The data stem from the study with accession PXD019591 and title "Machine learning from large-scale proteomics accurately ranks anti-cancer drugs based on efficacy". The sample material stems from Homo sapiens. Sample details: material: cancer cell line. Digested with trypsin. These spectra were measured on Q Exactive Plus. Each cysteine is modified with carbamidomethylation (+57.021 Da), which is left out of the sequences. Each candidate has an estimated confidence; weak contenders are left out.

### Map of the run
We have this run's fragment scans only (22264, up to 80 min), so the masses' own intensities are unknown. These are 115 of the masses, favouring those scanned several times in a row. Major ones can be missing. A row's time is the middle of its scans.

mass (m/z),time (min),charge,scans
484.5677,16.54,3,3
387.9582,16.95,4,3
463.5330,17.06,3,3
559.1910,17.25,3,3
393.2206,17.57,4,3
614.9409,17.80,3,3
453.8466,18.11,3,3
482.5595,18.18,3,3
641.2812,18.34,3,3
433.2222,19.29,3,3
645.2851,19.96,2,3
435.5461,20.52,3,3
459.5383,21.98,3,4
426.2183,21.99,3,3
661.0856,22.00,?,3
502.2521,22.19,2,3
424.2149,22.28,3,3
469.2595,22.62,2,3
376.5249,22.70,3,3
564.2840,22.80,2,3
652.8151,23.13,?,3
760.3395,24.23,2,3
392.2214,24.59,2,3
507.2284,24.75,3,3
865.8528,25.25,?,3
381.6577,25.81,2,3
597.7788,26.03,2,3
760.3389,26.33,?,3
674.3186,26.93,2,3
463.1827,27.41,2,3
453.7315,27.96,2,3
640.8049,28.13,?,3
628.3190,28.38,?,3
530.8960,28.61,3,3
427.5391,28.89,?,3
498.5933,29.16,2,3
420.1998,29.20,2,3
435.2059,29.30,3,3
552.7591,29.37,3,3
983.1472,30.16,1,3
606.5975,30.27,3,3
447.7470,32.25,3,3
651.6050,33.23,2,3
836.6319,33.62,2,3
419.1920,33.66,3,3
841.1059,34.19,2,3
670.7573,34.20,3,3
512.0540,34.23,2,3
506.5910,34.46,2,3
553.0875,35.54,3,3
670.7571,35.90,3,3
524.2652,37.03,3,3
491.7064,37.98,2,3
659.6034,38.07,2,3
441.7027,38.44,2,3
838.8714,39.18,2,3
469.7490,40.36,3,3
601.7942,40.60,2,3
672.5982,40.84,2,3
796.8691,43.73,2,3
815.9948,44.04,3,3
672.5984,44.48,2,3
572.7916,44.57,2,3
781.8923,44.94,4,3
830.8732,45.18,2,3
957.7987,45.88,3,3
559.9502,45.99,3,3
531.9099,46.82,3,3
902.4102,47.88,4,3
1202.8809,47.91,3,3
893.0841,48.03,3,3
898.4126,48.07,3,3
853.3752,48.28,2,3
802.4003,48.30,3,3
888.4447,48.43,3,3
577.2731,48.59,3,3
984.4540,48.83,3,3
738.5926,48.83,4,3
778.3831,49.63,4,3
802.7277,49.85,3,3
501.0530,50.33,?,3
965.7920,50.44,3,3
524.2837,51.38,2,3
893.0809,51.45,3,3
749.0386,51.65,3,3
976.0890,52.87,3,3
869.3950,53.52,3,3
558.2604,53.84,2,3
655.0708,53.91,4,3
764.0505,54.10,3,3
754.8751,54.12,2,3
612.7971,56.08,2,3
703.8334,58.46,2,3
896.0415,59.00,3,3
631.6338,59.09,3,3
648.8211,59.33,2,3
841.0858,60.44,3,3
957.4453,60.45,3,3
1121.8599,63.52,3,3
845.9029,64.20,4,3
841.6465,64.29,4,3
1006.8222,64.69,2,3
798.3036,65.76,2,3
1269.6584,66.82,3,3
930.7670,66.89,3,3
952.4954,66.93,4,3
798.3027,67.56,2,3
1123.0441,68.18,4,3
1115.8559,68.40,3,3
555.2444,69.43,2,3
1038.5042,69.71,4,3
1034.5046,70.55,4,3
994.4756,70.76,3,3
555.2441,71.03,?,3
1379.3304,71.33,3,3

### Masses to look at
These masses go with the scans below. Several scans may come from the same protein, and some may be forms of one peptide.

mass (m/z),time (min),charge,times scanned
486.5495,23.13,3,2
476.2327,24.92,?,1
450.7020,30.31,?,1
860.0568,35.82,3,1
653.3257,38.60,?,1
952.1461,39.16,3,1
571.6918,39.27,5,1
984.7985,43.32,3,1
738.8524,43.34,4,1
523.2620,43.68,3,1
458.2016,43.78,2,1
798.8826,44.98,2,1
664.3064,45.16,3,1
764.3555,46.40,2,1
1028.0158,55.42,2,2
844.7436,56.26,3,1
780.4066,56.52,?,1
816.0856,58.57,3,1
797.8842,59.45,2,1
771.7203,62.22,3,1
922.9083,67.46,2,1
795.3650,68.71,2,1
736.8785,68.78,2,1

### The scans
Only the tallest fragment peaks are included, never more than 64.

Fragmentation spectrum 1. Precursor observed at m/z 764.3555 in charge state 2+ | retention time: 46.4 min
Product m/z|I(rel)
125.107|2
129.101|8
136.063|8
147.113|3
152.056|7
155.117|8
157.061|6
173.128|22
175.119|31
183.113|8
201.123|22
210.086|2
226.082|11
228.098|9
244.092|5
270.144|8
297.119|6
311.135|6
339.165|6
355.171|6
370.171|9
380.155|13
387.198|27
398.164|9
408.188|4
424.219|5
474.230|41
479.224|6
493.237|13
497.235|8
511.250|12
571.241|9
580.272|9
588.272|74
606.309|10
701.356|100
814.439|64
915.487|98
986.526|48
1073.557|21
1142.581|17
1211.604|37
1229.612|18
Assigned peaks: 175.119 y1 +R, 387.198 y3 +PD, 474.230 y4 +S, 588.272 y5 +N, 701.356 y6 +L, 814.439 y7 +L, 915.487 y8 +T, 986.526 y9 +A, 1073.557 y10 +S, 201.123 b2 +LS, 370.171 y3-NH3, 571.241 y5-NH3, 1142.581 y11-H3PO4, 1229.612 y12-H3PO4, 183.113 b2-H2O, 270.144 b3-H2O, 173.128 a2
Best candidate: LSSS(ph)SATLLNSPDR
Confidence: 0.60
Next best: LSS(ph)SSATLLNSPDR [0.35]

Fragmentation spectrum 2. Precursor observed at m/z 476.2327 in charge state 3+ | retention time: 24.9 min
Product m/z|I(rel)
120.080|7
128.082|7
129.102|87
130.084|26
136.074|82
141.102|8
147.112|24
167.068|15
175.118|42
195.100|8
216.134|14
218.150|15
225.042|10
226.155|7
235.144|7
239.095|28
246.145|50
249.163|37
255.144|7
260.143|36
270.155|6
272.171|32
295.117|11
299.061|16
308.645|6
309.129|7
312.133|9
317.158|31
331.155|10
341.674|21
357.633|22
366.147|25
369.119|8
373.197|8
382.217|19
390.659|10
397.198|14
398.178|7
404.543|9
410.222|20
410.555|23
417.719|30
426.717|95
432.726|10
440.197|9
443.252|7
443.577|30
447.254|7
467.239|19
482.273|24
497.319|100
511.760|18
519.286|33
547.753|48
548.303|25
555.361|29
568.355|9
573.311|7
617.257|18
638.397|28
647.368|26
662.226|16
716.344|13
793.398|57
Assigned peaks: 147.112 y1 +K, 218.150 y2 +A, 447.254 y5 +SAA, 548.303 y6 +T, 647.368 y7 +V, 617.257 b5, 309.129 b5++, 390.659 b6++ +Y, 440.197 b7++ +V, 129.102 y1-H2O, 130.084 y1-NH3, 793.398 y8-NH3, 120.080 b2-NH3++, 382.217 b4-H3PO4, 260.143 b5-H3PO4++, 341.674 b6-H3PO4++, 443.577 precursor-H3PO4+++, 136.074 immonium Y
Best candidate: RVS(ph)GHYVTSAAAK
Confidence: 0.99
Next best: -

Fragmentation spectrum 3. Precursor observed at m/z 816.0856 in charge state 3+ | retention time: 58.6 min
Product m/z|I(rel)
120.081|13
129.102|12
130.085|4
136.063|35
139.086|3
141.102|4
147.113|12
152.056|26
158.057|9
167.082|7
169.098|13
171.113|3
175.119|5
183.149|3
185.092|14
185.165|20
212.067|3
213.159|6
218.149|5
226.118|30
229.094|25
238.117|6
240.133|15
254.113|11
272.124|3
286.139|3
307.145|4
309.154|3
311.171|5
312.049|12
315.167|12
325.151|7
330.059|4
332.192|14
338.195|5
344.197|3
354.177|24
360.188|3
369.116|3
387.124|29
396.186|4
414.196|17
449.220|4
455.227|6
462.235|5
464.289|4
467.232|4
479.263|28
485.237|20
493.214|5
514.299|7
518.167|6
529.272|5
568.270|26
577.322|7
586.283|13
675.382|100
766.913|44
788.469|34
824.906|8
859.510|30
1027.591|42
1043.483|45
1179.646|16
Assigned peaks: 147.113 y1 +K, 218.149 y2 +A, 332.192 y3 +N, 479.263 y4 +F, 240.133 y4++, 675.382 y6 +PV, 338.195 y6++, 788.469 y7 +L, 859.510 y8 +A, 1027.591 y10 +PA, 514.299 y10++, 824.906 y15++, 213.159 b2 +VL, 129.102 y1-H2O, 130.085 y1-NH3, 315.167 y3-NH3, 462.235 y4-NH3, 185.165 a2, 141.102 internal-PA-CO, 167.082 internal-PS-H2O, 169.098 internal-PA, 185.092 internal-PS, 226.118 internal-PQ, 254.113 internal-PSS-H2O, 272.124 internal-PSS, 344.197 internal-PVF, 354.177 internal-PQQ, 414.196 internal-PSSAA, 455.227 internal-TPQQ, 485.237 internal-PSSAAA, 529.272 internal-PVFNA, 120.081 immonium F
Best candidate: VLPSSAAATPQQTS(ph)PAALPVFNAK
Confidence: 0.70
Next best: VLPSSAAATPQQT(ph)SPAALPVFNAK [0.15]

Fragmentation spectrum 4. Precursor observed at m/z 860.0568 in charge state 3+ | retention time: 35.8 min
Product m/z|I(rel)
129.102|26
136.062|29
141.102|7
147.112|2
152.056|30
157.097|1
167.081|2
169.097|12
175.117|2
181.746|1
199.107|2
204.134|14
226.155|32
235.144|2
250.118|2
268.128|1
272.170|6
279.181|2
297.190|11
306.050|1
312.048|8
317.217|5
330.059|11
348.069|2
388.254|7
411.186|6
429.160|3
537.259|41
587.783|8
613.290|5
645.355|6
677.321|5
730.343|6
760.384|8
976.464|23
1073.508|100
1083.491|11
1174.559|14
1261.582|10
Assigned peaks: 147.112 y1 +K, 204.134 y2 +G, 317.217 y3 +L, 388.254 y4 +A, 645.355 y6 +QE, 760.384 y7 +D, 976.464 y9 +SE, 1073.508 y10 +P, 537.259 y10++, 1174.559 y11 +T, 587.783 y11++, 1261.582 y12 +S, 730.343 y14++ +PT, 169.097 b2 +AP, 297.190 b3 +K, 129.102 y1-H2O, 279.181 b3-H2O, 141.102 a2, 199.107 internal-PT, 226.155 internal-PK, 411.186 internal-PPTD, 429.160 internal-PSED
Best candidate: APKPPTDGSTS(ph)PTSTPSEDQEALGK
Confidence: 0.65
Next best: APKPPTDGS(ph)TSPTSTPSEDQEALGK [0.15]; APKPPTDGST(ph)SPTSTPSEDQEALGK [0.10]; APKPPT(ph)DGSTSPTSTPSEDQEALGK [0.10]

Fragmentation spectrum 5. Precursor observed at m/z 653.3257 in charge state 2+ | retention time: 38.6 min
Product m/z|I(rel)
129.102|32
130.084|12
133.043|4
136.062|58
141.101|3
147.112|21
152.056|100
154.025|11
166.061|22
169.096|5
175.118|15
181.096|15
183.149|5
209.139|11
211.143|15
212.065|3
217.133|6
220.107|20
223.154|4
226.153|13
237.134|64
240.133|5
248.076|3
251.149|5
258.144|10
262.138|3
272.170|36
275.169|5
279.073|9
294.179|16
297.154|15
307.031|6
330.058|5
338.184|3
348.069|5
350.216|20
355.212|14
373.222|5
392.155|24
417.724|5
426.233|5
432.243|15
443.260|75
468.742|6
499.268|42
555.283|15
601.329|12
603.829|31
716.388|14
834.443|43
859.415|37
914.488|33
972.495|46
Assigned peaks: 147.112 y1 +K, 275.169 y2 +Q, 443.260 y4 +PA, 716.388 y7 +SSV, 914.488 y9 +PT, 211.143 b2 +LP, 392.155 b3 +T(ph), 129.102 y1-H2O, 130.084 y1-NH3, 258.144 y2-NH3, 426.233 y4-NH3, 499.268 y10-H3PO4++, 294.179 b3-H3PO4, 183.149 a2, 297.154 internal-PAQ
Best candidate: LPT(ph)PTSSVPAQK
Confidence: 0.99
Next best: -

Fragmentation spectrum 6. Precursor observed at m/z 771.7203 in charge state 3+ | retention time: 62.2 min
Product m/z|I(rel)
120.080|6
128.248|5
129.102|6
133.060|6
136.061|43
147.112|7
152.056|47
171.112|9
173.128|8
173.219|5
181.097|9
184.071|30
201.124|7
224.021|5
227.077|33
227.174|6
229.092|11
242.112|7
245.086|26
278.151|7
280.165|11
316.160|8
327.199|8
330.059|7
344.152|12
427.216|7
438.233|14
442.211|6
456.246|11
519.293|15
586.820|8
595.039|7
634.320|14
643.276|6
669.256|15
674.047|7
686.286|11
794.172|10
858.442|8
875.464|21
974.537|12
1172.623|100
Assigned peaks: 147.112 y1 +K, 278.151 y2 +M, 519.293 y5 +GLA, 875.464 y8 +ELN, 438.233 y8++, 974.537 y9 +V, 1172.623 y11 +PT, 586.820 y11++, 245.086 b2 +(carb)-SN, 344.152 b3 +V, 686.286 b6 +NNN, 129.102 y1-H2O, 858.442 y8-NH3, 227.077 b2-H2O, 669.256 b6-NH3, 316.160 a3, 171.112 internal-GL, 173.128 internal-SI-CO, 201.124 internal-SI, 229.092 internal-NN, 242.112 internal-PGS, 427.216 internal-PTVE, 456.246 internal-VELN
Best candidate: (carb)-SNVNNNPGSITPTVELNGLAMK
Confidence: 0.40
Next best: -

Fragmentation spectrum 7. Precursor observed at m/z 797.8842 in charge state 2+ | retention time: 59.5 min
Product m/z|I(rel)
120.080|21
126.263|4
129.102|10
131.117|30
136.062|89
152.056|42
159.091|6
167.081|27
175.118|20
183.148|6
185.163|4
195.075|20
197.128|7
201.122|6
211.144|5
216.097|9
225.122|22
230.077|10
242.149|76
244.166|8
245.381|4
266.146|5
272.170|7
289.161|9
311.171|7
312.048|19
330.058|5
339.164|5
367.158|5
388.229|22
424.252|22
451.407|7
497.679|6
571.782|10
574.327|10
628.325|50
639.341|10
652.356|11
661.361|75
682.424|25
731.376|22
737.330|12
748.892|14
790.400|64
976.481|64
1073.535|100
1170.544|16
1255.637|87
Assigned peaks: 175.118 y1 +R, 289.161 y2 +N, 388.229 y3 +V, 574.327 y5 +SV, 661.361 y6 +S, 790.400 y7 +E, 976.481 y8 +W, 1073.535 y9 +P, 242.149 b2 +LQ, 571.782 y10-H3PO4++, 1255.637 y11-H3PO4, 628.325 y11-H3PO4++, 225.122 b2-NH3, 424.252 b4-H3PO4, 748.892 precursor-H3PO4++, 159.091 immonium W
Best candidate: LQLS(ph)PWESSVVNR
Confidence: 0.99
Next best: -

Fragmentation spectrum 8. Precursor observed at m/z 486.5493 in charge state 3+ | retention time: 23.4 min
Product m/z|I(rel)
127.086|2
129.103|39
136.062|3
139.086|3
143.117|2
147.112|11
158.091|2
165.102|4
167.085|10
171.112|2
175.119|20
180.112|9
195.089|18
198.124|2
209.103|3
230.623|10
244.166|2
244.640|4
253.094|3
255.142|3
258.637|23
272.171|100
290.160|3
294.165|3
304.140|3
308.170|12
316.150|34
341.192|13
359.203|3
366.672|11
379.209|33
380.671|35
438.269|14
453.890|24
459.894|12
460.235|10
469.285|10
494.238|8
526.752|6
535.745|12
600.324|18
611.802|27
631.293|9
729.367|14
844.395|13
Assigned peaks: 175.119 y1 +R, 272.171 y2 +P, 195.089 b2 +HG, 308.170 b3 +L, 379.209 b4 +A, 258.637 b5++ +H, 631.293 b6 +D, 316.150 b6++, 380.671 b7++ +E, 158.091 y1-NH3, 255.142 y2-NH3, 341.192 y3-H3PO4, 469.285 y4-H3PO4, 600.324 y5-H3PO4, 729.367 y6-H3PO4, 844.395 y7-H3PO4, 526.752 y9-H3PO4++, 611.802 y11-H3PO4++, 290.160 b3-H2O, 453.890 precursor-H3PO4+++, 143.117 internal-GL-CO, 171.112 internal-GL, 209.103 internal-AH, 253.094 internal-HD
Best candidate: HGLAHDEMKS(ph)PR
Confidence: 0.99
Next best: -

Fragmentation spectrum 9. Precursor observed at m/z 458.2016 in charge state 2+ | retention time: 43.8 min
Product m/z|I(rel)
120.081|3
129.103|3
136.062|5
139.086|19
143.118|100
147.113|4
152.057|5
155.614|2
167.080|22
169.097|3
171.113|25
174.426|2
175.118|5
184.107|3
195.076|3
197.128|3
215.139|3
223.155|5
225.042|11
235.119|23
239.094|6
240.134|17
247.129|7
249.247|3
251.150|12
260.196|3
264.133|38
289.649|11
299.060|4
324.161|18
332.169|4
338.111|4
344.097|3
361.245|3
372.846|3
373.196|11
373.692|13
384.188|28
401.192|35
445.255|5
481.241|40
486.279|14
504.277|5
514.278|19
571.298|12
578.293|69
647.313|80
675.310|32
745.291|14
Assigned peaks: 247.129 y2 +LD, 384.188 y3 +H, 481.241 y4 +P, 578.293 y5 +P, 289.649 y5++, 745.291 y6 +S(ph), 171.113 b2 +AV, 338.111 b3 +S(ph), 647.313 y6-H3PO4, 324.161 y6-H3PO4++, 373.692 y7-H3PO4++, 240.134 b3-H3PO4, 571.298 b6-H3PO4, 143.118 a2, 223.155 internal-HL-CO, 235.119 internal-PH, 251.150 internal-HL, 332.169 internal-PPH, 445.255 internal-PPHL
Best candidate: AVS(ph)PPHLD
Confidence: 0.99
Next best: -

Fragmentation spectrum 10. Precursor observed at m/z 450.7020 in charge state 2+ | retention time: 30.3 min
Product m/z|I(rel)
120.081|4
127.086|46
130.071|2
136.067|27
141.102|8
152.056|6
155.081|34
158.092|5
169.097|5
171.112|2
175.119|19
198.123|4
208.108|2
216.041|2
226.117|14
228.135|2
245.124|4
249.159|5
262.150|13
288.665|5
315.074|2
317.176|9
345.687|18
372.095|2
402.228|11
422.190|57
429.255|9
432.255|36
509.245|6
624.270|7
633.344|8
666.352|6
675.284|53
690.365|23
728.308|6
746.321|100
Assigned peaks: 175.119 y1 +R, 262.150 y2 +S, 432.255 y4 +GL, 675.284 y5 +Y(ph), 746.321 y6 +A, 422.190 y7++ +P, 155.081 b2 +GP, 226.117 b3 +A, 158.092 y1-NH3, 245.124 y2-NH3, 728.308 y6-H2O, 208.108 b3-H2O, 127.086 a2, 198.123 a3, 141.102 internal-PA-CO, 169.097 internal-PA, 171.112 internal-GL, 315.074 internal-AY(ph), 372.095 internal-AY(ph)G, 216.041 immonium Y(ph)
Best candidate: GPAY(ph)GLSR
Confidence: 0.99
Next best: -

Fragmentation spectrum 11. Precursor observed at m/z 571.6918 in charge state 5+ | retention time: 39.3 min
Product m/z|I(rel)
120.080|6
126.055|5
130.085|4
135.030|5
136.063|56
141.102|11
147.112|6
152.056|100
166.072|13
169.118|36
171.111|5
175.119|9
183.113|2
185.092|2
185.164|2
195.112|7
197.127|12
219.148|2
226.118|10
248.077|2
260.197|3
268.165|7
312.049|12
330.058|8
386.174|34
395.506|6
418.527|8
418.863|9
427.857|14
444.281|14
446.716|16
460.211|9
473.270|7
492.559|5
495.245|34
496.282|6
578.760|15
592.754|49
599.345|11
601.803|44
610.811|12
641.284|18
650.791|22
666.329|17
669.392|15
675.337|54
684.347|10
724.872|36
Assigned peaks: 147.112 y1 +K, 260.197 y2 +L, 444.281 y4 +PS, 669.392 y6 +PQ, 496.282 y9++ +PPQ, 592.754 b10++, 395.506 b10+++, 641.284 b11++ +P, 427.857 b11+++, 460.211 b12+++ +P, 492.559 b13+++ +P, 130.085 y1-NH3, 446.716 b8-H3PO4++, 495.245 b9-H3PO4++, 185.164 a2
Best candidate: VISHDRDS(ph)PPPPPPPPPPPQPQPSLK
Confidence: 0.75
Next best: VIS(ph)HDRDSPPPPPPPPPPPQPQPSLK [0.15]

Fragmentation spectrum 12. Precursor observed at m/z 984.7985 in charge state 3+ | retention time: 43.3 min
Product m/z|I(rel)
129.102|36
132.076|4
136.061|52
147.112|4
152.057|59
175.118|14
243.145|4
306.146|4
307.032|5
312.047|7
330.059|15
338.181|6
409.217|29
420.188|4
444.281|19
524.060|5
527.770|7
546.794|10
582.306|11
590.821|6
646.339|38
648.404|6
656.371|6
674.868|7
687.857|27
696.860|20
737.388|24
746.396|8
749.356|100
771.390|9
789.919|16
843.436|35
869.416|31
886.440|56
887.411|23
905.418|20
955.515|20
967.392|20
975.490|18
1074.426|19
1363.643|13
Assigned peaks: 175.118 y1 +R, 338.181 y2 +Y, 409.217 y3 +A, 749.356 y6 +PQD, 1074.426 y9 +ASS(ph), 243.145 b2 +KN, 656.371 b6, 771.390 b7 +D, 955.515 b9 +AL, 546.794 b10++ +H, 582.306 b11++ +A, 646.339 b12++ +Q, 696.860 b13++ +T, 746.396 b14++ +V, 789.919 b15++ +S, 975.490 b19++, 905.418 y8-H3PO4, 687.857 b13-H2O++, 737.388 b14-H2O++
Best candidate: KNQTALDALHAQTVSQTAASS(ph)PQDAYR
Confidence: 0.90
Next best: KNQTALDALHAQTVSQTAAS(ph)SPQDAYR [0.10]

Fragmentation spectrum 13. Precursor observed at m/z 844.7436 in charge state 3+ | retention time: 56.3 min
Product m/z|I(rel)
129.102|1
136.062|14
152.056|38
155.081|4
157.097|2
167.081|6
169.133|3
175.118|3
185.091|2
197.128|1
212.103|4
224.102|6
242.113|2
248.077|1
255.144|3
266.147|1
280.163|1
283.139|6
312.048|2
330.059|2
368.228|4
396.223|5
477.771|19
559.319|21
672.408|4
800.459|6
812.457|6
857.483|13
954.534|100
Assigned peaks: 175.118 y1 +R, 559.319 y5, 280.163 y5++, 672.408 y6 +L, 800.459 y8 +GA, 857.483 y9 +G, 954.534 y10 +P, 477.771 y10++, 129.102 internal-VG-CO, 155.081 internal-GP, 157.097 internal-VG, 167.081 internal-PS-H2O, 169.133 internal-PV-CO, 185.091 internal-PS, 197.128 internal-PV, 212.103 internal-GPG, 224.102 internal-GPS-H2O, 242.113 internal-GPS, 283.139 internal-PGGA, 396.223 internal-PGGAL
Best candidate: MTSS(ph)PVGPGTASAGPSLPGGALPTSVR
Confidence: 0.30
Next best: MTS(ph)SPVGPGTASAGPSLPGGALPTSVR [0.10]; MTSSPVGPGTAS(ph)AGPSLPGGALPTSVR [0.05]; MTSSPVGPGTASAGPS(ph)LPGGALPTSVR [0.05]

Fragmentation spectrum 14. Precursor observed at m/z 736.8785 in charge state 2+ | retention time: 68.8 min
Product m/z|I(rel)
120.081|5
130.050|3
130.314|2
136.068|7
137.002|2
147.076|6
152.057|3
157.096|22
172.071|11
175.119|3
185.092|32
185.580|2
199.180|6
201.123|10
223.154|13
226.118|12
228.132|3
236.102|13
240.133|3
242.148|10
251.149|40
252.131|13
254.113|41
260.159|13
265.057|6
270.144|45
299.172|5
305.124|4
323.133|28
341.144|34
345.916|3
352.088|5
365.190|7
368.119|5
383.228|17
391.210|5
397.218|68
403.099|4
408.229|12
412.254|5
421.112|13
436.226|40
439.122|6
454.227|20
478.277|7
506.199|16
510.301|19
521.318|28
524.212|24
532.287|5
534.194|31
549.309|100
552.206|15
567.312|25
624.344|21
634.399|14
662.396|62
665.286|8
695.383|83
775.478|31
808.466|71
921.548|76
Assigned peaks: 147.076 y1 +Q, 260.159 y2 +L, 397.218 y3 +H, 510.301 y4 +L, 624.344 y5 +N, 695.383 y6 +A, 808.466 y7 +I, 921.548 y8 +L, 185.092 b2 +SP, 352.088 b3 +S(ph), 439.122 b4 +S, 552.206 b5 +L, 665.286 b6 +L, 130.050 y1-NH3, 242.148 y2-H2O, 254.113 b3-H3PO4, 341.144 b4-H3PO4, 421.112 b4-H2O, 454.227 b5-H3PO4, 534.194 b5-H2O, 567.312 b6-H3PO4, 157.096 a2, 524.212 a5, 201.123 internal-SL, 223.154 internal-LH-CO, 228.132 internal-NL, 251.149 internal-LH, 265.057 internal-PS(ph), 299.172 internal-IAN, 365.190 internal-NLH, 368.119 internal-S(ph)SL, 412.254 internal-LIAN, 436.226 internal-ANLH, 478.277 internal-NLHL
Best candidate: SPS(ph)SLLIANLHLQ
Confidence: 0.70
Next best: S(ph)PSSLLIANLHLQ [0.25]

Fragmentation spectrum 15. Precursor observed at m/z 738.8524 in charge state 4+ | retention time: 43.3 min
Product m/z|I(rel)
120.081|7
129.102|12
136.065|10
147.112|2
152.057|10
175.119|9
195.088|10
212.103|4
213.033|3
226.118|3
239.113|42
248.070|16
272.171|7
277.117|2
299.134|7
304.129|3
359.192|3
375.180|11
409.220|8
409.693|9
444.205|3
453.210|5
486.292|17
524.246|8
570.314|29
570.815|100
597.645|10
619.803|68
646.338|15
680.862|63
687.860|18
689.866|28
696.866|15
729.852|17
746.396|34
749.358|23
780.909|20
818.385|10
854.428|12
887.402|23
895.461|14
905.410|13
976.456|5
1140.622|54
The same neutral mass as scan 12, at another charge and at about the same time. The peaks in common include scan 12's b12++, b13++, b14++, y1, y3 and y6.
Assigned peaks: 175.119 y1 +R, 409.220 y3 +AY, 524.246 y4 +D, 749.358 y6 +PQ, 375.180 y6++, 646.338 b12++, 696.866 b13++ +T, 746.396 b14++ +V, 818.385 y7-H3PO4, 409.693 y7-H3PO4++, 905.410 y8-H3PO4, 453.210 y8-H3PO4++, 976.456 y9-H3PO4, 226.118 b2-NH3, 687.860 b13-H2O++, 780.909 b15-H2O++, 895.461 b17-H2O++
Best candidate: KNQTALDALHAQTVSQTAASS(ph)PQDAYR
Confidence: 0.90
Next best: -

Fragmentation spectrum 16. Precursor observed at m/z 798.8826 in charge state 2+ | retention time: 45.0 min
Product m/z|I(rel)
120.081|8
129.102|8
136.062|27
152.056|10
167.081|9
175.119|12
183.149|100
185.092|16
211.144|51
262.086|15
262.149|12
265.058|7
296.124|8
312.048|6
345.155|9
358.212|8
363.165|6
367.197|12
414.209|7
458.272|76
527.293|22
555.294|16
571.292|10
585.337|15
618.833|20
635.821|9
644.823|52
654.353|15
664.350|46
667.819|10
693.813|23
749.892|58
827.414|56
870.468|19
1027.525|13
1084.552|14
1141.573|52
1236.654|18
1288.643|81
Assigned peaks: 175.119 y1 +R, 262.149 y2 +S, 458.272 y4 +PV, 693.813 y12++, 211.144 b2 +PI, 358.212 b3 +F, 527.293 y5-H3PO4, 664.350 y6-H3PO4, 827.414 y7-H3PO4, 414.209 y7-H3PO4++, 1027.525 y9-H3PO4, 1084.552 y10-H3PO4, 1141.573 y11-H3PO4, 571.292 y11-H3PO4++, 1288.643 y12-H3PO4, 644.823 y12-H3PO4++, 555.294 b6-H2O, 654.353 b7-H2O, 183.149 a2, 749.892 precursor-H3PO4++, 265.058 internal-S(ph)P, 363.165 internal-FGGT, 120.081 immonium F
Best candidate: PIFGGTVYHS(ph)PVSR
Confidence: 0.99
Next best: -

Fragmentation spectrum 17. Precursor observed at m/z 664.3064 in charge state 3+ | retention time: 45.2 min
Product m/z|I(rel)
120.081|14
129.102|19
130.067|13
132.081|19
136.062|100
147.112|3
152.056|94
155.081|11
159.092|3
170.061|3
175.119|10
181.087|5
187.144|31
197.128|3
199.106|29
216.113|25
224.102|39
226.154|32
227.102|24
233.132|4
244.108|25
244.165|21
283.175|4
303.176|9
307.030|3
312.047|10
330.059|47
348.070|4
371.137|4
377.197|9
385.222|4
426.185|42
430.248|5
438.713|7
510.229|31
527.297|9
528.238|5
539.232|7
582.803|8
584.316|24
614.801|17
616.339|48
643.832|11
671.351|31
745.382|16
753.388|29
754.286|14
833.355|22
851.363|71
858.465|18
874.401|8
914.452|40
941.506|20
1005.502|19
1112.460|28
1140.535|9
Assigned peaks: 147.112 y1 +K, 244.165 y2 +P, 851.363 y7, 426.185 y7++, 874.401 y16++, 244.108 b2 +GW, 914.452 b9, 1140.535 b11 +PE, 129.102 y1-H2O, 226.154 y2-H2O, 753.388 y7-H3PO4, 833.355 y7-H2O, 377.197 y7-H3PO4++, 216.113 a2, 283.175 internal-GPK, 527.297 internal-PKPGF, 120.081 immonium F, 159.092 immonium W
Best candidate: GWSGPKPGFPEPTNNT(ph)PK
Confidence: 0.85
Next best: -

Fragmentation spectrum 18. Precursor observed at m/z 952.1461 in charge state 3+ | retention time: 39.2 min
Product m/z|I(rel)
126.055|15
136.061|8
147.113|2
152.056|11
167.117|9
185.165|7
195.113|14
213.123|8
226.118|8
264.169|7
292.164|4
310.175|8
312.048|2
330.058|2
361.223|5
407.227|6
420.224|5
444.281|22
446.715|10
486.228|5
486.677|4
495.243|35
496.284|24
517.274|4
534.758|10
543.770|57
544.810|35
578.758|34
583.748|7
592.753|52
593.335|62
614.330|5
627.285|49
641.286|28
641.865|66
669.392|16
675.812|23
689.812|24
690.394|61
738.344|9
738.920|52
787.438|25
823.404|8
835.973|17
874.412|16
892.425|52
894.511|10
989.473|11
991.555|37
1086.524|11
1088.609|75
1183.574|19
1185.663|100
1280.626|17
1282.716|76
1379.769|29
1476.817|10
Assigned peaks: 147.113 y1 +K, 444.281 y4 +PSL, 669.392 y6 +PQ, 894.511 y8 +PQ, 991.555 y9 +P, 496.284 y9++, 1088.609 y10 +P, 544.810 y10++, 1185.663 y11 +P, 593.335 y11++, 1282.716 y12 +P, 641.865 y12++, 1379.769 y13 +P, 690.394 y13++, 1476.817 y14 +P, 738.920 y14++, 787.438 y15++ +P, 835.973 y16++ +P, 823.404 b7, 592.753 b10++ +S(ph)PP, 641.286 b11++ +P, 689.812 b12++ +P, 738.344 b13++ +P, 892.425 b8-H3PO4, 446.715 b8-H3PO4++, 989.473 b9-H3PO4, 495.243 b9-H3PO4++, 1086.524 b10-H3PO4, 543.770 b10-H3PO4++, 583.748 b10-H2O++, 1183.574 b11-H3PO4, 1280.626 b12-H3PO4, 185.165 a2, 167.117 internal-PP-CO, 195.113 internal-PP, 226.118 internal-PQ, 292.164 internal-PPP, 420.224 internal-PPPQ, 517.274 internal-PPPPQ, 614.330 internal-PPPPPQ
Best candidate: VISHDRDS(ph)PPPPPPPPPPPQPQPSLK
Confidence: 0.95
Next best: -

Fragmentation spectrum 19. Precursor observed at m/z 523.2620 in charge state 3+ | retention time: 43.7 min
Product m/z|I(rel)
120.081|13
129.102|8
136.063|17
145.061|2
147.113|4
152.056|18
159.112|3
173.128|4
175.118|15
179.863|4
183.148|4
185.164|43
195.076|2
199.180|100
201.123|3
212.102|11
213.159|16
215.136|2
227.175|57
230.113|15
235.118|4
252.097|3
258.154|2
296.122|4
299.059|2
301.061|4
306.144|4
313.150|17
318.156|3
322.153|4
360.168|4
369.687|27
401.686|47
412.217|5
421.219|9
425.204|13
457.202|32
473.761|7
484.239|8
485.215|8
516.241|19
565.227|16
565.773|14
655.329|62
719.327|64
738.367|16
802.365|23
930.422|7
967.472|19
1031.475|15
Assigned peaks: 175.118 y1 +R, 322.153 y2 +M(ox), 485.215 y3 +Y, 719.327 y5 +PH, 360.168 y5++, 565.227 y8++ +TQT(ph), 227.175 b2 +IL, 258.154 y2-CH4SO, 421.219 y3-CH4SO, 655.329 y5-CH4SO, 802.365 y6-H3PO4, 401.686 y6-H3PO4++, 930.422 y7-H3PO4, 1031.475 y8-H3PO4, 516.241 y8-H3PO4++, 565.773 y9-H3PO4++, 199.180 a2, 173.128 internal-VT-CO, 185.164 internal-IV-CO, 201.123 internal-VT, 212.102 internal-TQ-H2O, 213.159 internal-IV, 230.113 internal-TQ, 235.118 internal-PH
Best candidate: ILIVTQT(ph)PHYM(ox)R
Confidence: 0.99
Next best: -

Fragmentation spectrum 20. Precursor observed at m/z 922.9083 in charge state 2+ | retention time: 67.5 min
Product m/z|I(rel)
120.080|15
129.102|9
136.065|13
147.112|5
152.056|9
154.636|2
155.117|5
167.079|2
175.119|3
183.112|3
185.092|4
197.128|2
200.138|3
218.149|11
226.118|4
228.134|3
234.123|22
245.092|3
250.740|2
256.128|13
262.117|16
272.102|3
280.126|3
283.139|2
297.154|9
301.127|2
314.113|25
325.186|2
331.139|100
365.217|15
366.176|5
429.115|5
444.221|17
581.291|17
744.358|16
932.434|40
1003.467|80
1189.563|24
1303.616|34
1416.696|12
Assigned peaks: 147.112 y1 +K, 218.149 y2 +A, 365.217 y3 +F, 581.291 y5 +SE, 744.358 y6 +Y, 932.434 y8 +ST, 1003.467 y9 +A, 1189.563 y11 +SV, 1303.616 y12 +N, 1416.696 y13 +I, 262.117 b2 +NF, 429.115 b3 +S(ph), 129.102 y1-H2O, 200.138 y2-H2O, 245.092 b2-NH3, 331.139 b3-H3PO4, 444.221 b4-H3PO4, 234.123 a2, 228.134 internal-IN, 120.080 immonium F
Best candidate: NFS(ph)INSVASTYSEFAK
Confidence: 0.99
Next best: -

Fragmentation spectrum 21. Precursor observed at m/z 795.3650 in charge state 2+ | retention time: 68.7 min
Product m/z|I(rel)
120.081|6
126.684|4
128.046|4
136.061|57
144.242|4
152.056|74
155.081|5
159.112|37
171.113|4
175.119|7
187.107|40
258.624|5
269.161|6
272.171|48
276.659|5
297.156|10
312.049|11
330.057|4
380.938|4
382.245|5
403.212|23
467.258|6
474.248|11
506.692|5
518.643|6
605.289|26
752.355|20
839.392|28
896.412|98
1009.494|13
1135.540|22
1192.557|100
Assigned peaks: 175.119 y1 +R, 272.171 y2 +P, 403.212 y3 +M, 474.248 y4 +A, 605.289 y5 +M, 752.355 y6 +F, 839.392 y7 +S, 896.412 y8 +G, 1009.494 y9 +L, 187.107 b2 +SV, 1135.540 y11-H3PO4, 1192.557 y12-H3PO4, 159.112 a2, 171.113 internal-IG, 120.081 immonium F
Best candidate: SVIGGS(ph)LGSFMAMPR
Confidence: 0.99
Next best: -

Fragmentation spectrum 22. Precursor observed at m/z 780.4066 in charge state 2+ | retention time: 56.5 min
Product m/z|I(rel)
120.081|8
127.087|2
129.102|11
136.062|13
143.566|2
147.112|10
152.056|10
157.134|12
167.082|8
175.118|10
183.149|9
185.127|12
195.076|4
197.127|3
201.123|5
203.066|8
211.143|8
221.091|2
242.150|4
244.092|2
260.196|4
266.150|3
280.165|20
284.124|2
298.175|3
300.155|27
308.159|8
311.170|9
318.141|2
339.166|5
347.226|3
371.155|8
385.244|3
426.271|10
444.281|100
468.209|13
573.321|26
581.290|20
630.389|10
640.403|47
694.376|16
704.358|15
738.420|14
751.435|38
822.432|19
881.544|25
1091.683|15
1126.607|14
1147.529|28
Assigned peaks: 147.112 y1 +K, 260.196 y2 +I, 347.226 y3 +S, 444.281 y4 +P, 640.403 y6 +PV, 881.544 y8 +IQ, 1091.683 y10 +PI, 203.066 b2 +SD, 129.102 y1-H2O, 426.271 y4-H2O, 751.435 y7-NH3, 630.389 y12-H3PO4++, 284.124 b3-H2O, 371.155 b4-H3PO4, 468.209 b5-H3PO4, 581.290 b6-H3PO4, 694.376 b7-H3PO4, 822.432 b8-H3PO4, 183.149 internal-PI-CO, 197.127 internal-PV, 201.123 internal-SI, 211.143 internal-PI, 242.150 internal-IQ, 280.165 internal-PSI-H2O, 298.175 internal-PSI
Best candidate: SDVS(ph)PIIQPVPSIK
Confidence: 0.99
Next best: -

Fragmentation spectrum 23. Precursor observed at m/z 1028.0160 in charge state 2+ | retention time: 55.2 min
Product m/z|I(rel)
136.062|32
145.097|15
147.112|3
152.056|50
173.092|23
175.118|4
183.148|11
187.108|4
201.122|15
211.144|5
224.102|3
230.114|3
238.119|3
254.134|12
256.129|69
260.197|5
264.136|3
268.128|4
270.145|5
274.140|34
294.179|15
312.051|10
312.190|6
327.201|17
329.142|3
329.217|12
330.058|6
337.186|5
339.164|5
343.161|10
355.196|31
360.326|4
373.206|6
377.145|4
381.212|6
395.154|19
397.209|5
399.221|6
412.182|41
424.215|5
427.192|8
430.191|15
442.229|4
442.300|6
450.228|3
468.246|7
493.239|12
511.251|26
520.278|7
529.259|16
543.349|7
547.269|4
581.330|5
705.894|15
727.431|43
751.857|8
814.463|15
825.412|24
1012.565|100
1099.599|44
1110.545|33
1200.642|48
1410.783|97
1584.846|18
Assigned peaks: 147.112 y1 +K, 260.197 y2 +L, 427.192 y3 +S(ph), 825.412 y7, 1110.545 y10 +PTS, 173.092 b2 +TA, 274.140 b3 +T, 373.206 b4 +V, 547.269 b6 +SS, 329.217 y3-H3PO4, 442.300 y4-H3PO4, 543.349 y5-H3PO4, 727.431 y7-H3PO4, 814.463 y8-H3PO4, 1012.565 y10-H3PO4, 1099.599 y11-H3PO4, 1200.642 y12-H3PO4, 1410.783 y14-H3PO4, 705.894 y14-H3PO4++, 1584.846 y16-H3PO4, 256.129 b3-H2O, 355.196 b4-H2O, 442.229 b5-H2O, 529.259 b6-H2O, 145.097 a2, 183.148 internal-PL-CO, 187.108 internal-VS, 201.122 internal-TV, 211.144 internal-PL, 294.179 internal-PLT-H2O, 312.190 internal-PLT, 399.221 internal-SPLT
Best candidate: TATVSSPLTSPTSPSTLS(ph)LK
Confidence: 0.99
Next best: -

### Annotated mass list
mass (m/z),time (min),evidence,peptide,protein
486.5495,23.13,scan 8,HGLAHDEMKS(ph)PR,THRAP3
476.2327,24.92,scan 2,RVS(ph)GHYVTSAAAK,COBLL1
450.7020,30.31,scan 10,GPAY(ph)GLSR,TAGLN2
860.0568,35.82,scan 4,APKPPTDGSTS(ph)PTSTPSEDQEALGK (site uncertain),KDM2B
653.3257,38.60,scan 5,LPT(ph)PTSSVPAQK,WAC
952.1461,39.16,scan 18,VISHDRDS(ph)PPPPPPPPPPPQPQPSLK,VIRMA
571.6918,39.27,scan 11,VISHDRDS(ph)PPPPPPPPPPPQPQPSLK (site uncertain),VIRMA
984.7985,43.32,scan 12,KNQTALDALHAQTVSQTAASS(ph)PQDAYR (site uncertain),DOT1L
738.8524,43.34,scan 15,KNQTALDALHAQTVSQTAASS(ph)PQDAYR,DOT1L
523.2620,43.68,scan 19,ILIVTQT(ph)PHYM(ox)R,LARP1
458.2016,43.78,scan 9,AVS(ph)PPHLD,PML
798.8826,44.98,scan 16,PIFGGTVYHS(ph)PVSR,PRC1
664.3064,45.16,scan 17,GWSGPKPGFPEPTNNT(ph)PK,STAU2
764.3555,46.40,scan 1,LSSS(ph)SATLLNSPDR (site uncertain),MAP7
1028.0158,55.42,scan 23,TATVSSPLTSPTSPSTLS(ph)LK,BIN2
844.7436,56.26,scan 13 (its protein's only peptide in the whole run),MTSS(ph)PVGPGTASAGPSLPGGALPTSVR (only a guess),"NCOA6, if the peptide is right (rests on one peptide)"
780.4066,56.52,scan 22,SDVS(ph)PIIQPVPSIK,USP8
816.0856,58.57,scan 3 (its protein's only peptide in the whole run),VLPSSAAATPQQTS(ph)PAALPVFNAK (site uncertain),EPC1 (rests on one peptide)
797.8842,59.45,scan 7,LQLS(ph)PWESSVVNR,MAP7
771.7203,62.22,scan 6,(carb)-SNVNNNPGSITPTVELNGLAMK (only a guess),"STAU2, if the peptide is right"
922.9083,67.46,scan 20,NFS(ph)INSVASTYSEFAK,PRC1
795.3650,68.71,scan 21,SVIGGS(ph)LGSFMAMPR,CDK17
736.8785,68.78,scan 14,SPS(ph)SLLIANLHLQ (site uncertain),FAM91A1

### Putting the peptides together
- Scans 1 and 7: 2 peptides of Ensconsin (MAP7, Q14244). These scans cover residues 199-212 and 216-228 of its 749 residues.
- Scans 16 and 20: 2 peptides of Protein regulator of cytokinesis 1 (PRC1, O43663). These scans cover residues 504-517 and 569-584 of its 620 residues.